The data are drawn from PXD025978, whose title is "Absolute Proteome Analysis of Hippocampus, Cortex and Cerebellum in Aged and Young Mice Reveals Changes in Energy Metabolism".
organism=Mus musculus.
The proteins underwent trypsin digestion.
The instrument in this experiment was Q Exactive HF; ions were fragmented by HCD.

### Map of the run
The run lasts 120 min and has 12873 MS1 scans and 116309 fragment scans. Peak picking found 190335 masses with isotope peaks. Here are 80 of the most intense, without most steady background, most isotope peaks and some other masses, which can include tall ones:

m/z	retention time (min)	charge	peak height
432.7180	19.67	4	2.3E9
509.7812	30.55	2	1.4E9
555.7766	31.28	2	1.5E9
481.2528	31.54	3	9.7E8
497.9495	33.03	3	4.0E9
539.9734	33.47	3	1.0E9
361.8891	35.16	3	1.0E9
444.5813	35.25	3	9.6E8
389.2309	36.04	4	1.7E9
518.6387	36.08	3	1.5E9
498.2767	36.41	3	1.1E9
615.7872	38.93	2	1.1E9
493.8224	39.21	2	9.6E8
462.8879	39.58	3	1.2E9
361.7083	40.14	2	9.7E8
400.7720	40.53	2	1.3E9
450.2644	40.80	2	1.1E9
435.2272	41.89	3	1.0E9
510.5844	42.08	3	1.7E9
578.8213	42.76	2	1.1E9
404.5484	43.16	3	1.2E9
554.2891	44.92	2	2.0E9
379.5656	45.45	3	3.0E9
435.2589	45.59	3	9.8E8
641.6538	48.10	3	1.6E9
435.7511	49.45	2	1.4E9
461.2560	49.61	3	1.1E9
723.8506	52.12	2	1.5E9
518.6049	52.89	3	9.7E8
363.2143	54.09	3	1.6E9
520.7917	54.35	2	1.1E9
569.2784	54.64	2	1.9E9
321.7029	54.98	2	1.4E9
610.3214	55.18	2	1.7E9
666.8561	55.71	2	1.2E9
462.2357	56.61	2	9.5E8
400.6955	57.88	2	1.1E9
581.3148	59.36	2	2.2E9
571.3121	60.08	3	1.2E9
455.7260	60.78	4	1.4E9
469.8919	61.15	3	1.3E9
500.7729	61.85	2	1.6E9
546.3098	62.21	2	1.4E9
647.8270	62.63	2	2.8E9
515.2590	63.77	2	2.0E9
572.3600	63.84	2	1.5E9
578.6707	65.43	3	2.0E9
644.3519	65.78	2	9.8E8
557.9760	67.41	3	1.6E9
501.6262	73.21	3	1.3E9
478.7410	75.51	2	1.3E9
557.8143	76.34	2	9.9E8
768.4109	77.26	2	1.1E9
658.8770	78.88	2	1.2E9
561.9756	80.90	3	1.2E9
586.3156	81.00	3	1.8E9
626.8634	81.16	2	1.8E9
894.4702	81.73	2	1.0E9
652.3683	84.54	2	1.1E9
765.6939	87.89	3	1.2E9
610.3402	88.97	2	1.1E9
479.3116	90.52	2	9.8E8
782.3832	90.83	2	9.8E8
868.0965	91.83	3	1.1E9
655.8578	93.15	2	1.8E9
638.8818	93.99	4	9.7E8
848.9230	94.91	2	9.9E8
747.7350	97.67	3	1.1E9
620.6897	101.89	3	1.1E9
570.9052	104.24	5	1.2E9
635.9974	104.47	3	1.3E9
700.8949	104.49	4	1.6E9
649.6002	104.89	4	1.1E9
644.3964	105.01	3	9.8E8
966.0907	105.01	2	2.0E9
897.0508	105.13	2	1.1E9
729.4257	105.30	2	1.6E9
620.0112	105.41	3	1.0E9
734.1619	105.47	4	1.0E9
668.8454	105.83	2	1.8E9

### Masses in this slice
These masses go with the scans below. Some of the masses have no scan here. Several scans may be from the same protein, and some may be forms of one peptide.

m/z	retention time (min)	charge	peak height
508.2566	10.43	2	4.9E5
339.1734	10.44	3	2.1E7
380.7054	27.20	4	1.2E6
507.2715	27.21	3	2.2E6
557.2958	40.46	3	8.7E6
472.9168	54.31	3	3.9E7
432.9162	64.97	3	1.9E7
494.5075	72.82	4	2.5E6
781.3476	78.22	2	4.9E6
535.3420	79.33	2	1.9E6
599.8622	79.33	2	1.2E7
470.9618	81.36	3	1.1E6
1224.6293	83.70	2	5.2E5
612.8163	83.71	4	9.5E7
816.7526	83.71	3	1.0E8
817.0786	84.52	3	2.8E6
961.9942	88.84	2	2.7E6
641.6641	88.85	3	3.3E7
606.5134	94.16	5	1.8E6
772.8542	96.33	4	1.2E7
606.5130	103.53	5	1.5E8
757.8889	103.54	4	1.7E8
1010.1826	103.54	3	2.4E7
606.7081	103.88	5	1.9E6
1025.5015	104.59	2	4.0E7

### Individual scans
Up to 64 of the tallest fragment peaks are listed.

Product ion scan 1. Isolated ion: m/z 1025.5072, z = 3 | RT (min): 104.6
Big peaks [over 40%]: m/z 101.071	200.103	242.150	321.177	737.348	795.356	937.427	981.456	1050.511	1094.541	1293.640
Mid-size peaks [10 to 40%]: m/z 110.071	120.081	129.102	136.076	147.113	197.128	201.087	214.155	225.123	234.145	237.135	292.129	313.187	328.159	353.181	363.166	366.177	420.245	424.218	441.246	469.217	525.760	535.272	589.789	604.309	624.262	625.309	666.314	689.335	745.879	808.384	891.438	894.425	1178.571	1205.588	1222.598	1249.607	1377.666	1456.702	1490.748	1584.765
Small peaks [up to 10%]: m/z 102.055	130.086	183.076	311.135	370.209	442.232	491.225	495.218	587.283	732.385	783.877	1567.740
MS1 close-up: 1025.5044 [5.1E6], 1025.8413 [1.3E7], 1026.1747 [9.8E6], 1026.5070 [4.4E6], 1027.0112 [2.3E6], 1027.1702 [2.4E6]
Likeliest peptide: VHEEEIAELQAQIQYAQISVEMDVSSK
P(correct): 99%
Not ruled out: -
From: Neurofilament light polypeptide (Nefl, P08551)
Fragment matches: 101.071: imm(Q); 102.055: imm(E); 110.071: imm(H); 129.102: y_1-H2O+; 130.086: y_1-NH3+; 136.076: imm(Y); 147.113: y_1+; 183.076: int. AE-H2O; 200.103: int. QA; 201.087: int. AE; 214.155: int. LQ-CO; 234.145: y_2+; 237.135: b_2+; 242.150: int. LQ; 292.129: int. QY; 313.187: int. LQA; 321.177: y_3+; 328.159: int. QAQ; 363.166: int. QYA; 366.177: b_3+; 370.209: int. QIQ; 420.245: y_4+; 441.246: int. LQAQ; 442.232: int. AELQ; 469.217: b_8++; 491.225: int. QYAQ; 495.218: b_4+; 525.760: b_9++; 535.272: y_5+; 589.789: b_10++; 624.262: b_5+; 625.309: b_11++; 666.314: y_6+; 689.335: b_12++; 737.348: b_6+; 745.879: b_13++; 783.877: y_14-H2O++; 795.356: y_7+; 808.384: b_7+; 891.438: b_15++; 894.425: y_8+; 937.427: b_8+; 981.456: y_9+; 1050.511: b_9+; 1094.541: y_10+; 1178.571: b_10+; 1222.598: y_11+; 1249.607: b_11+; 1293.640: y_12+; 1377.666: b_12+; 1456.702: y_13+; 1490.748: b_13+; 1567.740: y_14-NH3+; 1584.765: y_14+

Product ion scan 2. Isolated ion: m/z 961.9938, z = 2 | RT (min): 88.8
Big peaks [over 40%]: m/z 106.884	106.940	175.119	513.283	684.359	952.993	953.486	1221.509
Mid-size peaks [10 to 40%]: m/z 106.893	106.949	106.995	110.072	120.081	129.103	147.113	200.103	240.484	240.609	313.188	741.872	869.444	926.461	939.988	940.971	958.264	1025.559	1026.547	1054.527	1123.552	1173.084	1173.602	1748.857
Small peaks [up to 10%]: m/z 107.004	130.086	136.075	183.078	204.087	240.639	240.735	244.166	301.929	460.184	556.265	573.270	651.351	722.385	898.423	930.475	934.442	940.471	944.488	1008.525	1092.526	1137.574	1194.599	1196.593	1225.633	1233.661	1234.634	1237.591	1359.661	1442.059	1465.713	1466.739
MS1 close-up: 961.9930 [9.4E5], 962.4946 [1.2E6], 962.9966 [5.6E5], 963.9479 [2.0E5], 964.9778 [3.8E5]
Likeliest peptide: AQLQDLNDRFASFIER
P(correct): 99%
Not ruled out: -
From: Neurofilament light polypeptide (Nefl, P08551)
Fragment matches: 120.081: imm(F); 175.119: y_1+; 183.078: b_2-NH3+; 200.103: b_2+; 313.188: b_3+; 513.283: y_8++; 556.265: b_5+; 651.351: y_5+; 684.359: y_11++; 722.385: y_6+; 741.872: y_12++; 869.444: y_7+; 898.423: b_8+; 926.461: y_15++; 952.993: prec-H2O++; 953.486: prec-NH3++; 1008.525: y_8-NH3+; 1025.559: y_8+; 1054.527: b_9+; 1123.552: y_9-NH3+; 1237.591: y_10-NH3+; 1359.661: b_12+; 1465.713: y_12-NH3+; 1748.857: b_15+

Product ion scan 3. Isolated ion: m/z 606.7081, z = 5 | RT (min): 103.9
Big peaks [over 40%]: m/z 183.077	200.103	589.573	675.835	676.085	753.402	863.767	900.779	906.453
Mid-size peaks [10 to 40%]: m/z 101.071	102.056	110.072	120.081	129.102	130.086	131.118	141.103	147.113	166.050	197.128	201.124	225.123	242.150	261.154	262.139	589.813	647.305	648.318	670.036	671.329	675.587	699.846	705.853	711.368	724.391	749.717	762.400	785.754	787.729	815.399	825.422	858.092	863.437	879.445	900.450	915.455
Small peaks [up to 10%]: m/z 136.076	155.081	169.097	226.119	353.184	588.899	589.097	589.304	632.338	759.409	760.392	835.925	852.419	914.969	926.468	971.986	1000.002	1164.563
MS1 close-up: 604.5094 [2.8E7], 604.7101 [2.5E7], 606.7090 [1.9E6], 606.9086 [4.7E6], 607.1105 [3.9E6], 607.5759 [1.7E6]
Likeliest peptide: AQLQDLNDRFASFIERVHELEQQN(deam)K
P(correct): 85%
Not ruled out: AQLQDLNDRFASFIERVHELEQQ(deam)NK (prob. 5%)
From: Neurofilament light polypeptide (Nefl, P08551)
Fragment matches (top candidate): 101.071: imm(Q); 102.056: imm(E); 110.072: imm(H); 120.081: imm(F); 129.102: y_1-H2O+; 130.086: y_1-NH3+; 147.113: y_1+; 183.077: b_2-NH3+; 200.103: b_2+; 242.150: int. QL; 262.139: y_2+; 632.338: y_10-H2O++; 647.305: y_5+; 671.329: b_12-H2O++; 705.853: y_11++; 711.368: y_17+++; 749.717: y_18+++; 753.402: y_12-H2O++; 760.392: y_6+; 762.400: y_12++; 787.729: y_19+++; 825.422: y_20+++; 835.925: y_13++; 863.767: y_21+++; 879.445: y_14++; 906.453: y_22+++; 914.969: y_15++

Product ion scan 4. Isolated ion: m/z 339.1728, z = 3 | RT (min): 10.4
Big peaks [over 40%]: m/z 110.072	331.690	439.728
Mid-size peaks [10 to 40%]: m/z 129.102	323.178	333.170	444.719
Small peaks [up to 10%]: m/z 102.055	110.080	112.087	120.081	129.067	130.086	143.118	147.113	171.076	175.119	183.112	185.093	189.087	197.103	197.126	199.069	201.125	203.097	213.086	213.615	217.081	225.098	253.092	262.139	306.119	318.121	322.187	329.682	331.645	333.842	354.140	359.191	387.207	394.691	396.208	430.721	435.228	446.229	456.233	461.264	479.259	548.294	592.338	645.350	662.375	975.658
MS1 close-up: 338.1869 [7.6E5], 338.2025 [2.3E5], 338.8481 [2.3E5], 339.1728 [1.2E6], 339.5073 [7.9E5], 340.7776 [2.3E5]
Likeliest peptide: HSEPSRFR
P(correct): 90%
Not ruled out: -
From: Neurofilament light polypeptide (Nefl, P08551)
Fragment matches: 102.055: imm(E); 110.072: imm(H); 112.087: imm(R-NH3); 120.081: imm(F); 175.119: y_1+; 185.093: int. PS; 189.087: int. SE-CO; 197.103: a_2+; 199.069: int. SE-H2O; 217.081: int. SE; 225.098: b_2+; 322.187: y_2+; 323.178: y_5-NH3++; 331.690: y_5++; 333.170: prec-H2O+++; 354.140: b_3+; 387.207: y_6-H2O++; 396.208: y_6++; 430.721: y_7-H2O++; 439.728: y_7++; 461.264: y_3-NH3+; 548.294: y_4-NH3+; 645.350: y_5-NH3+; 662.375: y_5+

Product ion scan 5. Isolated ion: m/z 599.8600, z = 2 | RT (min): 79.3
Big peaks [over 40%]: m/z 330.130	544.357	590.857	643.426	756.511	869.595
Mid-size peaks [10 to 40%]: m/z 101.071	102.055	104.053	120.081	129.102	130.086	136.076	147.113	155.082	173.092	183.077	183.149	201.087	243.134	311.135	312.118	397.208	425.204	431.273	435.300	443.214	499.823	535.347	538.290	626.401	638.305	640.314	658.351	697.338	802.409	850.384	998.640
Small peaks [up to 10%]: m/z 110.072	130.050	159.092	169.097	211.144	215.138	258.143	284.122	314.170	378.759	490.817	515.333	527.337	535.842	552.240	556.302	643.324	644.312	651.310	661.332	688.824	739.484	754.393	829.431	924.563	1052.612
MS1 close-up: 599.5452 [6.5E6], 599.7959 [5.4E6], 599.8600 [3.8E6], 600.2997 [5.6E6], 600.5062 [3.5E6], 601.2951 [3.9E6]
Likeliest peptide: EAELLVLRQK
P(correct): 99%
Not ruled out: -
From: Neurofilament light polypeptide (Nefl, P08551)
Fragment matches: 101.071: imm(Q); 102.055: a_1+; 129.102: y_1-H2O+; 130.086: y_1-NH3+; 147.113: y_1+; 173.092: a_2+; 183.077: b_2-H2O+; 201.087: b_2+; 215.138: int. EL-CO; 243.134: int. EL; 258.143: y_2-NH3+; 312.118: b_3-H2O+; 314.170: int. AEL; 330.130: b_3+; 378.759: y_6++; 425.204: b_4-H2O+; 431.273: y_3+; 435.300: y_7++; 443.214: b_4+; 490.817: y_8-H2O++; 499.823: y_8++; 527.337: y_4-NH3+; 538.290: b_5-H2O+; 544.357: y_4+; 556.302: b_5+; 590.857: prec-H2O++; 626.401: y_5-NH3+; 643.426: y_5+; 739.484: y_6-NH3+; 756.511: y_6+; 869.595: y_7+; 998.640: y_8+; 1052.612: b_9+

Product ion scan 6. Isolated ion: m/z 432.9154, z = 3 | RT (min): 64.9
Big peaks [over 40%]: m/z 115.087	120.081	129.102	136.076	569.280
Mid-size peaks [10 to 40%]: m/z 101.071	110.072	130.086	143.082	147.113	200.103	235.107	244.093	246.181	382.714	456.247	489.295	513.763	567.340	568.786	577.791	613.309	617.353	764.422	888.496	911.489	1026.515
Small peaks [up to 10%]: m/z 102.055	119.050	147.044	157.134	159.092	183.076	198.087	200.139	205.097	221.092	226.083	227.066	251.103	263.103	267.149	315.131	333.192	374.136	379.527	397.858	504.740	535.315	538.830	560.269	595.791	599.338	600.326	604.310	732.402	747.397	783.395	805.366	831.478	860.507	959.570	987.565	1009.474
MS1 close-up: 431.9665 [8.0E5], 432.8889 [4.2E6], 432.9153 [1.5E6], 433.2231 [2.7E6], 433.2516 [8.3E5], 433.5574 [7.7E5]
Likeliest peptide: none found

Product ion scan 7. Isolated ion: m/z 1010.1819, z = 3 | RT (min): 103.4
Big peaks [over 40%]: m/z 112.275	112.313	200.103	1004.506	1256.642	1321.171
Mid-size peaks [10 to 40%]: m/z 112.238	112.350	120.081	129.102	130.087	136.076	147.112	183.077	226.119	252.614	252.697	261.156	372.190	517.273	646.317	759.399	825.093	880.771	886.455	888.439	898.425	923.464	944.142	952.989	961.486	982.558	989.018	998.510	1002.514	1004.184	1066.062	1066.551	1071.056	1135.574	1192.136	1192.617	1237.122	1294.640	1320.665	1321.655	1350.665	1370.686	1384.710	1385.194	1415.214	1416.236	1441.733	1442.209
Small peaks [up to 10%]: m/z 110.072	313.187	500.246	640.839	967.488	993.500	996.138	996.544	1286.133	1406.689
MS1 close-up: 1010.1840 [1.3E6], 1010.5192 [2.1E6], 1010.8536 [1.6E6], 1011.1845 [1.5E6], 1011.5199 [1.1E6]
Against scan 3, the neutral mass is about 0.98 Da lighter. Recurring here: that scan's b_2+ and y_1+. Moved by the same mass: scan 3's y_2+ to 261.156, y_5+ to 646.317, y_6+ to 759.399.
Likeliest peptide: AQLQDLNDRFASFIERVHELEQQNK
P(correct): 99%
Not ruled out: -
From: Neurofilament light polypeptide (Nefl, P08551)
Fragment matches: 110.072: imm(H); 120.081: imm(F); 129.102: y_1-H2O+; 130.087: y_1-NH3+; 147.112: y_1+; 183.077: b_2-NH3+; 200.103: b_2+; 261.156: y_2+; 313.187: b_3+; 372.190: y_3-NH3+; 500.246: y_4-NH3+; 517.273: y_4+; 640.839: y_10++; 646.317: y_5+; 759.399: y_6+; 888.439: y_7+; 898.425: b_8+; 952.989: b_16++; 993.500: b_17-H2O++; 1002.514: b_17++; 1004.184: prec-H2O+++; 1004.506: prec-NH3+++; 1066.062: y_17++; 1071.056: b_18++; 1135.574: b_19++; 1237.122: y_20++; 1256.642: b_21++; 1286.133: y_21-NH3++; 1294.640: y_21++; 1320.665: b_22++; 1321.171: b_22++ M+1; 1384.710: b_23++; 1406.689: y_23-NH3++; 1415.214: y_23++; 1441.733: b_24++

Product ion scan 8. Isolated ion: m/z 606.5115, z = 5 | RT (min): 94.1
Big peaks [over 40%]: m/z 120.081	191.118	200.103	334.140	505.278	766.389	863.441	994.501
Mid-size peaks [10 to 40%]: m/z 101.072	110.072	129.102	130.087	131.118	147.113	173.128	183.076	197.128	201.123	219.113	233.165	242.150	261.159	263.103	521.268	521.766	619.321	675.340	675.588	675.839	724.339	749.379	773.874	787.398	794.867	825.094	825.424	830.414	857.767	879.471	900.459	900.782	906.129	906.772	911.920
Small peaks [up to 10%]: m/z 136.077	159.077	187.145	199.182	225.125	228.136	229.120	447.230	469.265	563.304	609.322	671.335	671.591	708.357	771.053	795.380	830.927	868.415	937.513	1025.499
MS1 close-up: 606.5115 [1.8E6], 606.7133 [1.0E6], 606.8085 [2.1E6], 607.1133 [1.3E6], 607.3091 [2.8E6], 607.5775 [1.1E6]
Same neutral mass as scan 7, in a different charge state, but 9 min earlier. The peaks in common include scan 7's b_2+, y_1+ and y_2+.
Likeliest peptide: AQLQDLNDRFASFIERVHELEQQNK
P(correct): 90%
Not ruled out: -
From: Neurofilament light polypeptide (Nefl, P08551)
Fragment matches: 101.072: imm(Q); 110.072: imm(H); 120.081: imm(F); 129.102: y_1-H2O+; 130.087: y_1-NH3+; 147.113: y_1+; 183.076: b_2-NH3+; 200.103: b_2+; 261.159: y_2+; 671.335: b_12-H2O++; 749.379: y_18+++; 787.398: y_19+++; 825.094: y_20+++; 825.424: y_20+++ M+1; 863.441: y_21+++; 906.129: y_22+++; 1025.499: y_8+

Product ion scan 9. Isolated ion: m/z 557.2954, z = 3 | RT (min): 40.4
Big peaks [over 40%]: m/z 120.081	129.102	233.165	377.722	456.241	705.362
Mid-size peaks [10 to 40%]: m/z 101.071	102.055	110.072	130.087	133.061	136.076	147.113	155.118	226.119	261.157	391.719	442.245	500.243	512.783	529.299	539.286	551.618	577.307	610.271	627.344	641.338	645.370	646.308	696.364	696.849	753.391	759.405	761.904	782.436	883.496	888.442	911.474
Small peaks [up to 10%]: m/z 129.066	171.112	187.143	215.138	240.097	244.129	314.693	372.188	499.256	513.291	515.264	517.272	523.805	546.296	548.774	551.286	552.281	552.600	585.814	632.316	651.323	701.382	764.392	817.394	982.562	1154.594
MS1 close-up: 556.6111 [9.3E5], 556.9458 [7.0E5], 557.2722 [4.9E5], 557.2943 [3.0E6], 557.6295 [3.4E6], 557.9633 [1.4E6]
Compared with scan 7, this peptide measures about 1358.66 Da lighter. The peaks in common include that scan's y_1+, y_4+, y_5+, y_6+ and y_7+. Shifted by that mass, divided by the ion's charge: scan 7's b_18++ to 391.719 (b_6++ here), b_19++ to 456.241 (b_7++ here), b_21++ to 577.307 (b_9++ here), b_22++ to 641.338 (b_10++ here).
Likeliest peptide: FIERVHELEQQNK
P(correct): 99%
Not ruled out: -
From: Neurofilament light polypeptide (Nefl, P08551)
Fragment matches: 101.071: imm(Q); 102.055: imm(E); 110.072: imm(H); 120.081: imm(F); 129.102: y_1-H2O+; 130.087: y_1-NH3+; 147.113: y_1+; 233.165: a_2+; 244.129: y_2-NH3+; 261.157: b_2+; 372.188: b_3-H2O+; 391.719: b_6++; 456.241: b_7++; 500.243: y_4-NH3+; 512.783: b_8++; 517.272: y_4+; 546.296: b_4+; 551.286: prec-H2O+++; 551.618: prec-NH3+++; 577.307: b_9++; 632.316: b_10-H2O++; 641.338: b_10++; 645.370: b_5+; 646.308: y_5+; 696.364: b_11-H2O++; 696.849: b_11-NH3++; 705.362: b_11++; 753.391: b_12-H2O++; 759.405: y_6+; 761.904: y_12++; 782.436: b_6+; 888.442: y_7+; 911.474: b_7+

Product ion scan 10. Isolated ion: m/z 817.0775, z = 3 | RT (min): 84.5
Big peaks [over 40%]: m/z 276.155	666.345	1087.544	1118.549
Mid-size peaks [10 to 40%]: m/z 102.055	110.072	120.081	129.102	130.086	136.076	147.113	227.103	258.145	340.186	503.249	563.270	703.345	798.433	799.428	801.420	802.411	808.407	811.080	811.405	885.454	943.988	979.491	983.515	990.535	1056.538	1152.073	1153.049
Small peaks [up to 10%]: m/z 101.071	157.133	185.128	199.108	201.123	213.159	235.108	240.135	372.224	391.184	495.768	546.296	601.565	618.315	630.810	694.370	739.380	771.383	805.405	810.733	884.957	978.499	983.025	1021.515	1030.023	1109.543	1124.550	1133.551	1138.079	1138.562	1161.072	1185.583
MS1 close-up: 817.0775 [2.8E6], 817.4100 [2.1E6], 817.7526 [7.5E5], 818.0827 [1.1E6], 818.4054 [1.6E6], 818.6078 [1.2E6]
Likeliest peptide: ALYEQEIRDLRLAAEDATN(deam)EK
P(correct): 90%
Not ruled out: -
From: Neurofilament light polypeptide (Nefl, P08551)
Fragment matches: 101.071: imm(Q); 102.055: imm(E); 129.102: y_1-H2O+; 130.086: y_1-NH3+; 136.076: imm(Y); 147.113: y_1+; 157.133: a_2+; 185.128: b_2+; 258.145: y_2-H2O+; 276.155: y_2+; 391.184: y_3+; 563.270: y_5+; 666.345: y_12++; 694.370: b_11++; 811.080: prec-H2O+++; 811.405: prec-NH3+++; 943.988: b_16++; 978.499: y_17-NH3++; 979.491: b_17++; 1021.515: b_18-NH3++; 1030.023: b_18++; 1087.544: b_19++; 1118.549: b_9+; 1124.550: y_19-NH3++; 1152.073: b_20++

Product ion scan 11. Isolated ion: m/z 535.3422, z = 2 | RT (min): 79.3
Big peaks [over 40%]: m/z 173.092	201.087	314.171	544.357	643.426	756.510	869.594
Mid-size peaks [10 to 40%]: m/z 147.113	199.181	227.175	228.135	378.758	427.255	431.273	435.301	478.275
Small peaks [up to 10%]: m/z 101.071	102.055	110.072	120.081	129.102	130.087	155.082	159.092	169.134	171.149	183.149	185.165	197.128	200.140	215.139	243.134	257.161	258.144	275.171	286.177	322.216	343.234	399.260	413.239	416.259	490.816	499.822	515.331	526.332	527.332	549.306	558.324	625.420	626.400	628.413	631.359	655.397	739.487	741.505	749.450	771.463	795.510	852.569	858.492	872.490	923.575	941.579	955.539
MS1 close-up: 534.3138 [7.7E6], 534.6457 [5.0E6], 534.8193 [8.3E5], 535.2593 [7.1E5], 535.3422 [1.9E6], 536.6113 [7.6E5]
Against scan 5, this peptide measures about 129.04 Da lighter. The two peak together, so the shorter may have broken off the longer in the ion source. Shared peaks include that scan's y_3+, y_4+, y_5+, y_6+, y_6++, y_7+, y_7++ and y_8++. Moved by the same mass: that scan's b_4+ to 314.171 (b_3+ here), b_5+ to 427.255 (b_4+ here), b_9+ to 923.575 (b_8+ here).
Likeliest peptide: AELLVLRQK
P(correct): 99%
Not ruled out: -
From: Neurofilament light polypeptide (Nefl, P08551)
Fragment matches: 101.071: imm(Q); 102.055: imm(E); 129.102: y_1-H2O+; 130.087: y_1-NH3+; 147.113: y_1+; 173.092: a_2+; 199.181: int. LL-CO; 201.087: b_2+; 215.139: int. EL-CO; 227.175: int. LL; 243.134: int. EL; 257.161: y_2-H2O+; 258.144: y_2-NH3+; 275.171: y_2+; 286.177: a_3+; 314.171: b_3+; 322.216: y_5++; 378.758: y_6++; 399.260: a_4+; 427.255: b_4+; 431.273: y_3+; 435.301: y_7++; 490.816: y_8-H2O++; 499.822: y_8++; 527.332: y_4-NH3+; 544.357: y_4+; 626.400: y_5-NH3+; 643.426: y_5+; 739.487: y_6-NH3+; 756.510: y_6+; 795.510: b_7+; 852.569: y_7-NH3+; 869.594: y_7+; 923.575: b_8+

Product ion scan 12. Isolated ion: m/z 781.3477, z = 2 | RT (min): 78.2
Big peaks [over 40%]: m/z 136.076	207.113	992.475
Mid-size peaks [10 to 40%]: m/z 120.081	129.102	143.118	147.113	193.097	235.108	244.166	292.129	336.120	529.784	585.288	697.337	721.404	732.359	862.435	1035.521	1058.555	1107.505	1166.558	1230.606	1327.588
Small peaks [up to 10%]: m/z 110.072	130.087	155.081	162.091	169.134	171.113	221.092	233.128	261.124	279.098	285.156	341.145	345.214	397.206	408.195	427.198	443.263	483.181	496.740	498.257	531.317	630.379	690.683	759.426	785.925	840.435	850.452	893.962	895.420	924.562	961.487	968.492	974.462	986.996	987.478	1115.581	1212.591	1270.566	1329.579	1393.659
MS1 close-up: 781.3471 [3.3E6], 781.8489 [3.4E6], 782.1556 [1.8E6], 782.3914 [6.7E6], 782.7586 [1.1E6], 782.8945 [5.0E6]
Likeliest peptide: SFGYDPYFSTSYK
P(correct): 99%
Not ruled out: -
From: Neurofilament light polypeptide (Nefl, P08551)
Fragment matches: 120.081: imm(F); 129.102: y_1-H2O+; 130.087: y_1-NH3+; 136.076: imm(Y); 147.113: y_1+; 193.097: int. GY-CO; 207.113: a_2+; 221.092: int. GY; 233.128: int. PY-CO; 235.108: b_2+; 261.124: int. PY; 279.098: int. YD; 292.129: b_3+; 336.120: int. GYD; 397.206: y_3+; 408.195: int. PYF; 496.740: y_8++; 498.257: y_4+; 585.288: y_5+; 732.359: y_6+; 895.420: y_7+; 974.462: y_8-H2O+; 992.475: y_8+; 1107.505: y_9+; 1270.566: y_10+; 1327.588: y_11+

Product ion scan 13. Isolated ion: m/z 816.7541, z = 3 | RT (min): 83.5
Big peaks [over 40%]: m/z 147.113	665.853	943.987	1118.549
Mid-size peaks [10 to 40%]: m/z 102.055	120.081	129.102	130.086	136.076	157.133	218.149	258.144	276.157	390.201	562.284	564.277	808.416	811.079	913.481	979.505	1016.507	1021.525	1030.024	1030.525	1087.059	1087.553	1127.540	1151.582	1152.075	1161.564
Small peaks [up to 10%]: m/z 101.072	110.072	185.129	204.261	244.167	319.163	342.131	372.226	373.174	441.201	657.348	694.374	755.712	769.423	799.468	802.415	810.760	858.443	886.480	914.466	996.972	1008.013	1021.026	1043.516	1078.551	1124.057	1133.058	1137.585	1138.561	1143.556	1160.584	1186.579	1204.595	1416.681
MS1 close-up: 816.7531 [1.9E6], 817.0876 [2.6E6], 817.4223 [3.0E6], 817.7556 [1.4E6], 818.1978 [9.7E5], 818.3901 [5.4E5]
Relative to scan 10, the neutral mass is about 0.97 Da lighter. Recurring here: scan 10's b_2+, b_9+, b_11++, b_16++, b_17++, b_18++, y_1+ and y_2+. Moved by the same mass, divided by the ion's charge: that scan's b_19++ to 1087.059, b_20++ to 1151.582, y_12++ to 665.853.
Likeliest peptide: ALYEQEIRDLRLAAEDATNEK
P(correct): 90%
Not ruled out: -
From: Neurofilament light polypeptide (Nefl, P08551)
Fragment matches: 101.072: imm(Q); 102.055: imm(E); 129.102: y_1-H2O+; 130.086: y_1-NH3+; 136.076: imm(Y); 147.113: y_1+; 157.133: a_2+; 185.129: b_2+; 258.144: y_2-H2O+; 276.157: y_2+; 373.174: y_3-NH3+; 390.201: y_3+; 562.284: y_5+; 657.348: y_12-NH3++; 665.853: y_12++; 694.374: b_11++; 810.760: prec-H2O+++; 811.079: prec-NH3+++; 886.480: b_15++; 913.481: y_16-H2O++; 943.987: b_16++; 979.505: b_17++; 1021.026: b_18-H2O++; 1021.525: b_18-NH3++; 1030.024: b_18++; 1030.525: b_18++ M+1; 1043.516: y_10-H2O+; 1078.551: b_19-NH3++; 1087.059: b_19++; 1087.553: b_19++ M+1; 1118.549: b_9+; 1124.057: y_19-NH3++; 1151.582: b_20++; 1152.075: b_20++ M+1

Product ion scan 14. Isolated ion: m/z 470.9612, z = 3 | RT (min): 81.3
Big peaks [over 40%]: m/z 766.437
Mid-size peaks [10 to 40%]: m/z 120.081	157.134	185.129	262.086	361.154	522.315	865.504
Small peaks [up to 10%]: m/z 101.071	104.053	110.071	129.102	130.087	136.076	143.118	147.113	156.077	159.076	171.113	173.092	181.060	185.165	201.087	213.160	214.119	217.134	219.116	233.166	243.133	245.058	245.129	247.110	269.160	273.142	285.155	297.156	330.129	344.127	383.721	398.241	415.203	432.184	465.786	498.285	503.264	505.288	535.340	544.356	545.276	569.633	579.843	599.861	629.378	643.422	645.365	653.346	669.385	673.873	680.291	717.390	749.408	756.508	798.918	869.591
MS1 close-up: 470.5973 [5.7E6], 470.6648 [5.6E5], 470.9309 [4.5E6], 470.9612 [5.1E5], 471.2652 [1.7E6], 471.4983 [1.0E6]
Compared with scan 5, this peptide measures about 212.16 Da heavier. Recurring here: that scan's y_1+, y_4+, y_5+, y_6+ and y_7+.
Likeliest peptide: VLEAELLVLRQK
P(correct): 90%
Not ruled out: -
From: Neurofilament light polypeptide (Nefl, P08551)
Fragment matches: 101.071: imm(Q); 129.102: y_1-H2O+; 130.087: y_1-NH3+; 147.113: y_1+; 185.165: a_2+; 213.160: b_2+; 535.340: y_9++; 544.356: y_4+; 599.861: y_10++; 643.422: y_5+; 756.508: y_6+; 869.591: y_7+

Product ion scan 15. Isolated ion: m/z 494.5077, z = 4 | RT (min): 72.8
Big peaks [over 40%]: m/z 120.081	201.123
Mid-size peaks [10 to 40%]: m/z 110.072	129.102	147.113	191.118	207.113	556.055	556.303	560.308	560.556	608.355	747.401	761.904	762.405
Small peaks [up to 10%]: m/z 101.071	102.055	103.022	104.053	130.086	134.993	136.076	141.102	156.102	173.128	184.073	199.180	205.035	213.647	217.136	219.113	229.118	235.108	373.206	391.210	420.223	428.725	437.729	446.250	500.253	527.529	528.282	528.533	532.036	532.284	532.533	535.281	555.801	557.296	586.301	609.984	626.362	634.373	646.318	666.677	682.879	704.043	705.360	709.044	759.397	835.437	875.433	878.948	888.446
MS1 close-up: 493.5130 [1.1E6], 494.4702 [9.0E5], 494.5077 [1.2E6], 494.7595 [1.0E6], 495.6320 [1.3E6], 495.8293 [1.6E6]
Relative to scan 9, this peptide measures about 305.14 Da heavier. The peaks in common include that scan's y_1+, y_5+, y_6+, y_7+ and y_12++.
Likeliest peptide: FASFIERVHELEQQNK
P(correct): 99%
Not ruled out: -
From: Neurofilament light polypeptide (Nefl, P08551)
Fragment matches: 101.071: imm(Q); 102.055: imm(E); 110.072: imm(H); 120.081: imm(F); 129.102: y_1-H2O+; 130.086: y_1-NH3+; 147.113: y_1+; 191.118: a_2+; 219.113: b_2+; 500.253: y_4-NH3+; 535.281: b_9-H2O++; 557.296: y_13+++; 586.301: y_14+++; 609.984: y_15+++; 646.318: y_5+; 705.360: y_11++; 759.397: y_6+; 761.904: y_12++; 762.405: y_12++ M+1; 835.437: y_13++; 878.948: y_14++; 888.446: y_7+

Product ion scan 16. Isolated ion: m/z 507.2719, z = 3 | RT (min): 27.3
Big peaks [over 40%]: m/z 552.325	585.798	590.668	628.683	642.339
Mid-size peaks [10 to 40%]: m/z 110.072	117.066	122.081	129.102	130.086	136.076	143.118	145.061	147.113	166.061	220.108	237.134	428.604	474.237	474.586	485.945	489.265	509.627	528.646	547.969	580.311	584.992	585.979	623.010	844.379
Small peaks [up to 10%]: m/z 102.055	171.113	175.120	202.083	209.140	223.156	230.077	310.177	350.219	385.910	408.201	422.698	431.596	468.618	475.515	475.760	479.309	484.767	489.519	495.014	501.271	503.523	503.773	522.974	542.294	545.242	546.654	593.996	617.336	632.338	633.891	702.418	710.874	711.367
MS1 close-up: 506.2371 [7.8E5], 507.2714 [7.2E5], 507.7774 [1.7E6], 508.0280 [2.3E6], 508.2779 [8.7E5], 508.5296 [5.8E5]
Likeliest peptide: VHISSVRSGYSTAR
P(correct): 90%
Not ruled out: -
From: Neurofilament light polypeptide (Nefl, P08551)
Fragment matches: 110.072: imm(H); 136.076: imm(Y); 175.120: y_1+; 209.140: a_2+; 237.134: b_2+; 350.219: b_3+; 501.271: prec-H2O+++; 585.798: y_11++; 642.339: y_12++; 710.874: y_13++

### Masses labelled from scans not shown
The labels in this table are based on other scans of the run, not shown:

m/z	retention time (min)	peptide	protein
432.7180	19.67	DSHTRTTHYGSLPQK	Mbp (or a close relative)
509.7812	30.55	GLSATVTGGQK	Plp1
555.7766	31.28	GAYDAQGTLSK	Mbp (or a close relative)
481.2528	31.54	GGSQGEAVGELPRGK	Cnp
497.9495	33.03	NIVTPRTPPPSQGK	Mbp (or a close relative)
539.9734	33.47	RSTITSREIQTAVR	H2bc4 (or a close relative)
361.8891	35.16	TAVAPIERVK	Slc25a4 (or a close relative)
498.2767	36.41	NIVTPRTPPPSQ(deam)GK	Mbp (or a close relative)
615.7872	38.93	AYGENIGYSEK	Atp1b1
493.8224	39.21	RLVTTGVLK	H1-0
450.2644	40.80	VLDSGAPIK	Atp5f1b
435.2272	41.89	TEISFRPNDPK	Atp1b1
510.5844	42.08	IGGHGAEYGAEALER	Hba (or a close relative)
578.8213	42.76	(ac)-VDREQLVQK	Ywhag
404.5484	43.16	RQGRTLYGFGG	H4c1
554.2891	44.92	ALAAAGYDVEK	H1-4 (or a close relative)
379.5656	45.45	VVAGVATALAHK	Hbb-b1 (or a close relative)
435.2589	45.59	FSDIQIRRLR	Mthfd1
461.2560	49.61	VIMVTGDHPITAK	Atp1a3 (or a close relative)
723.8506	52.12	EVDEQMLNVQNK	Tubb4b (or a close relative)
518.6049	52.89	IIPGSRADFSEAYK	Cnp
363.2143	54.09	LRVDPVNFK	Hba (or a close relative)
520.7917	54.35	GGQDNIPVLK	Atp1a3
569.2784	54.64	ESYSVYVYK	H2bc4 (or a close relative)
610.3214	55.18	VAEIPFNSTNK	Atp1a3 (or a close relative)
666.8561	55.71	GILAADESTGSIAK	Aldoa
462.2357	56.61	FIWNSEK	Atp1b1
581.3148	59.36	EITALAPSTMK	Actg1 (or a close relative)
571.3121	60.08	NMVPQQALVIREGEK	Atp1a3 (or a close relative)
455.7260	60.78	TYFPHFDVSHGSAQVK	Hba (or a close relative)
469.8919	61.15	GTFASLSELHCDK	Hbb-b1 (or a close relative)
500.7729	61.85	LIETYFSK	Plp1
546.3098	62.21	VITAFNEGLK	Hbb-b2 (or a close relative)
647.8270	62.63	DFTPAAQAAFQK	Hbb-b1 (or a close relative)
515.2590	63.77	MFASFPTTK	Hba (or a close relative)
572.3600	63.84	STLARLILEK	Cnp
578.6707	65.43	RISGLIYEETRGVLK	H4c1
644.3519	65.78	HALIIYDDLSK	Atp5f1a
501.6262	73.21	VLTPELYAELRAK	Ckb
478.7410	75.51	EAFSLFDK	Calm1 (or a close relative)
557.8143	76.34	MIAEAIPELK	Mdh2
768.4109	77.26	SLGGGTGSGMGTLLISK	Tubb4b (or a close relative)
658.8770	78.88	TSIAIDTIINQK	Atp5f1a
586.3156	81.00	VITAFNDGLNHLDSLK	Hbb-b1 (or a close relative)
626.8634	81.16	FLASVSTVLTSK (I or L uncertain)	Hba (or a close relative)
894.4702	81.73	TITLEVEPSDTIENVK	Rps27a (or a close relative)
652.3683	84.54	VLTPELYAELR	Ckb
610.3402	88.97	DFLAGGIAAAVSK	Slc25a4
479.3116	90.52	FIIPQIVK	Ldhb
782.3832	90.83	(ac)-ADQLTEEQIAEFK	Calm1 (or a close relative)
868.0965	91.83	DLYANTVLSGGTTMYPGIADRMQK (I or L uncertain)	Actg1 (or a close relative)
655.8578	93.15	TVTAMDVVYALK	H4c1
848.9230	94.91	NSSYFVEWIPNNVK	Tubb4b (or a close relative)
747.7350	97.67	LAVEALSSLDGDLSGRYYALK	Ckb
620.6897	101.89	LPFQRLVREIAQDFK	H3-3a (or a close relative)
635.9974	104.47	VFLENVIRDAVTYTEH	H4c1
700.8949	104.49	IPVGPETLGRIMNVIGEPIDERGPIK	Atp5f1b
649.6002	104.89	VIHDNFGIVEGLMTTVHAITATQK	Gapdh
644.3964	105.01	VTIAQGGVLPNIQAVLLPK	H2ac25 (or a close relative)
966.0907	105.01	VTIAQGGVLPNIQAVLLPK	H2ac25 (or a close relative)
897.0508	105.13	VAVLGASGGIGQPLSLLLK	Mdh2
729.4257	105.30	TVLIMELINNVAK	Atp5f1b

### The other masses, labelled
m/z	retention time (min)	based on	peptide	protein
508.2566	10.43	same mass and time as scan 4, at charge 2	HSEPSRFR	Nefl
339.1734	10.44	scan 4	HSEPSRFR	Nefl
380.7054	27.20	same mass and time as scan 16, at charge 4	VHISSVRSGYSTAR	Nefl
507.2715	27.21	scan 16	VHISSVRSGYSTAR	Nefl
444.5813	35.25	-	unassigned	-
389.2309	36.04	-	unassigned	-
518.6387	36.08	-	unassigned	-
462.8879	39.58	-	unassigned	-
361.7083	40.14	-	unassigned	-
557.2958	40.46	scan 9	FIERVHELEQQNK	Nefl
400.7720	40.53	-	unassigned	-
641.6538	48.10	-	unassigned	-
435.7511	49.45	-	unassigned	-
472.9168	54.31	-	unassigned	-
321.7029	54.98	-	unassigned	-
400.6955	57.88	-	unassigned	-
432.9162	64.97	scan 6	unassigned	-
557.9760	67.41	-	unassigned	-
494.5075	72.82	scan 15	FASFIERVHELEQQNK	Nefl
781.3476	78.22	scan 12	SFGYDPYFSTSYK	Nefl
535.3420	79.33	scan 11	AELLVLRQK	Nefl
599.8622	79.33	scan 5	EAELLVLRQK	Nefl
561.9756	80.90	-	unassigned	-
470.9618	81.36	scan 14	VLEAELLVLRQK	Nefl
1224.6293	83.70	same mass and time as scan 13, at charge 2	ALYEQEIRDLRLAAEDATNEK	Nefl
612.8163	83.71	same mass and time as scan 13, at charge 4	ALYEQEIRDLRLAAEDATNEK	Nefl
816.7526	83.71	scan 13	ALYEQEIRDLRLAAEDATNEK	Nefl
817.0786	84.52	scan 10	ALYEQEIRDLRLAAEDATN(deam)EK	Nefl
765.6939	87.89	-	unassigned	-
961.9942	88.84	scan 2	AQLQDLNDRFASFIER	Nefl
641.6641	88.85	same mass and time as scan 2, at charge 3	AQLQDLNDRFASFIER	Nefl
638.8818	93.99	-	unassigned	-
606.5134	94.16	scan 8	AQLQDLNDRFASFIERVHELEQQNK	Nefl
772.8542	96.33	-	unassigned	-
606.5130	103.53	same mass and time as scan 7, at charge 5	AQLQDLNDRFASFIERVHELEQQNK	Nefl
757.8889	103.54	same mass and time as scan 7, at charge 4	AQLQDLNDRFASFIERVHELEQQNK	Nefl
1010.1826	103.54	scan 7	AQLQDLNDRFASFIERVHELEQQNK	Nefl
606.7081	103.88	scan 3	AQLQDLNDRFASFIERVHELEQQN(deam)K (site uncertain)	Nefl
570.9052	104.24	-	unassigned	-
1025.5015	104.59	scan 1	VHEEEIAELQAQIQYAQISVEMDVSSK	Nefl
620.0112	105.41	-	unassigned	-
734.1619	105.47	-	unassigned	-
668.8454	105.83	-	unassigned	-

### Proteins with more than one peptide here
- Scans 1, 2, 3, 4, 5, 7, 8, 9, 10, 11, 12, 13, 14, 15 and 16: 12 peptides of Neurofilament light polypeptide (Nefl, P08551). These scans cover residues 3-15, 24-37, 92-157 and 226-252 of its 543 residues.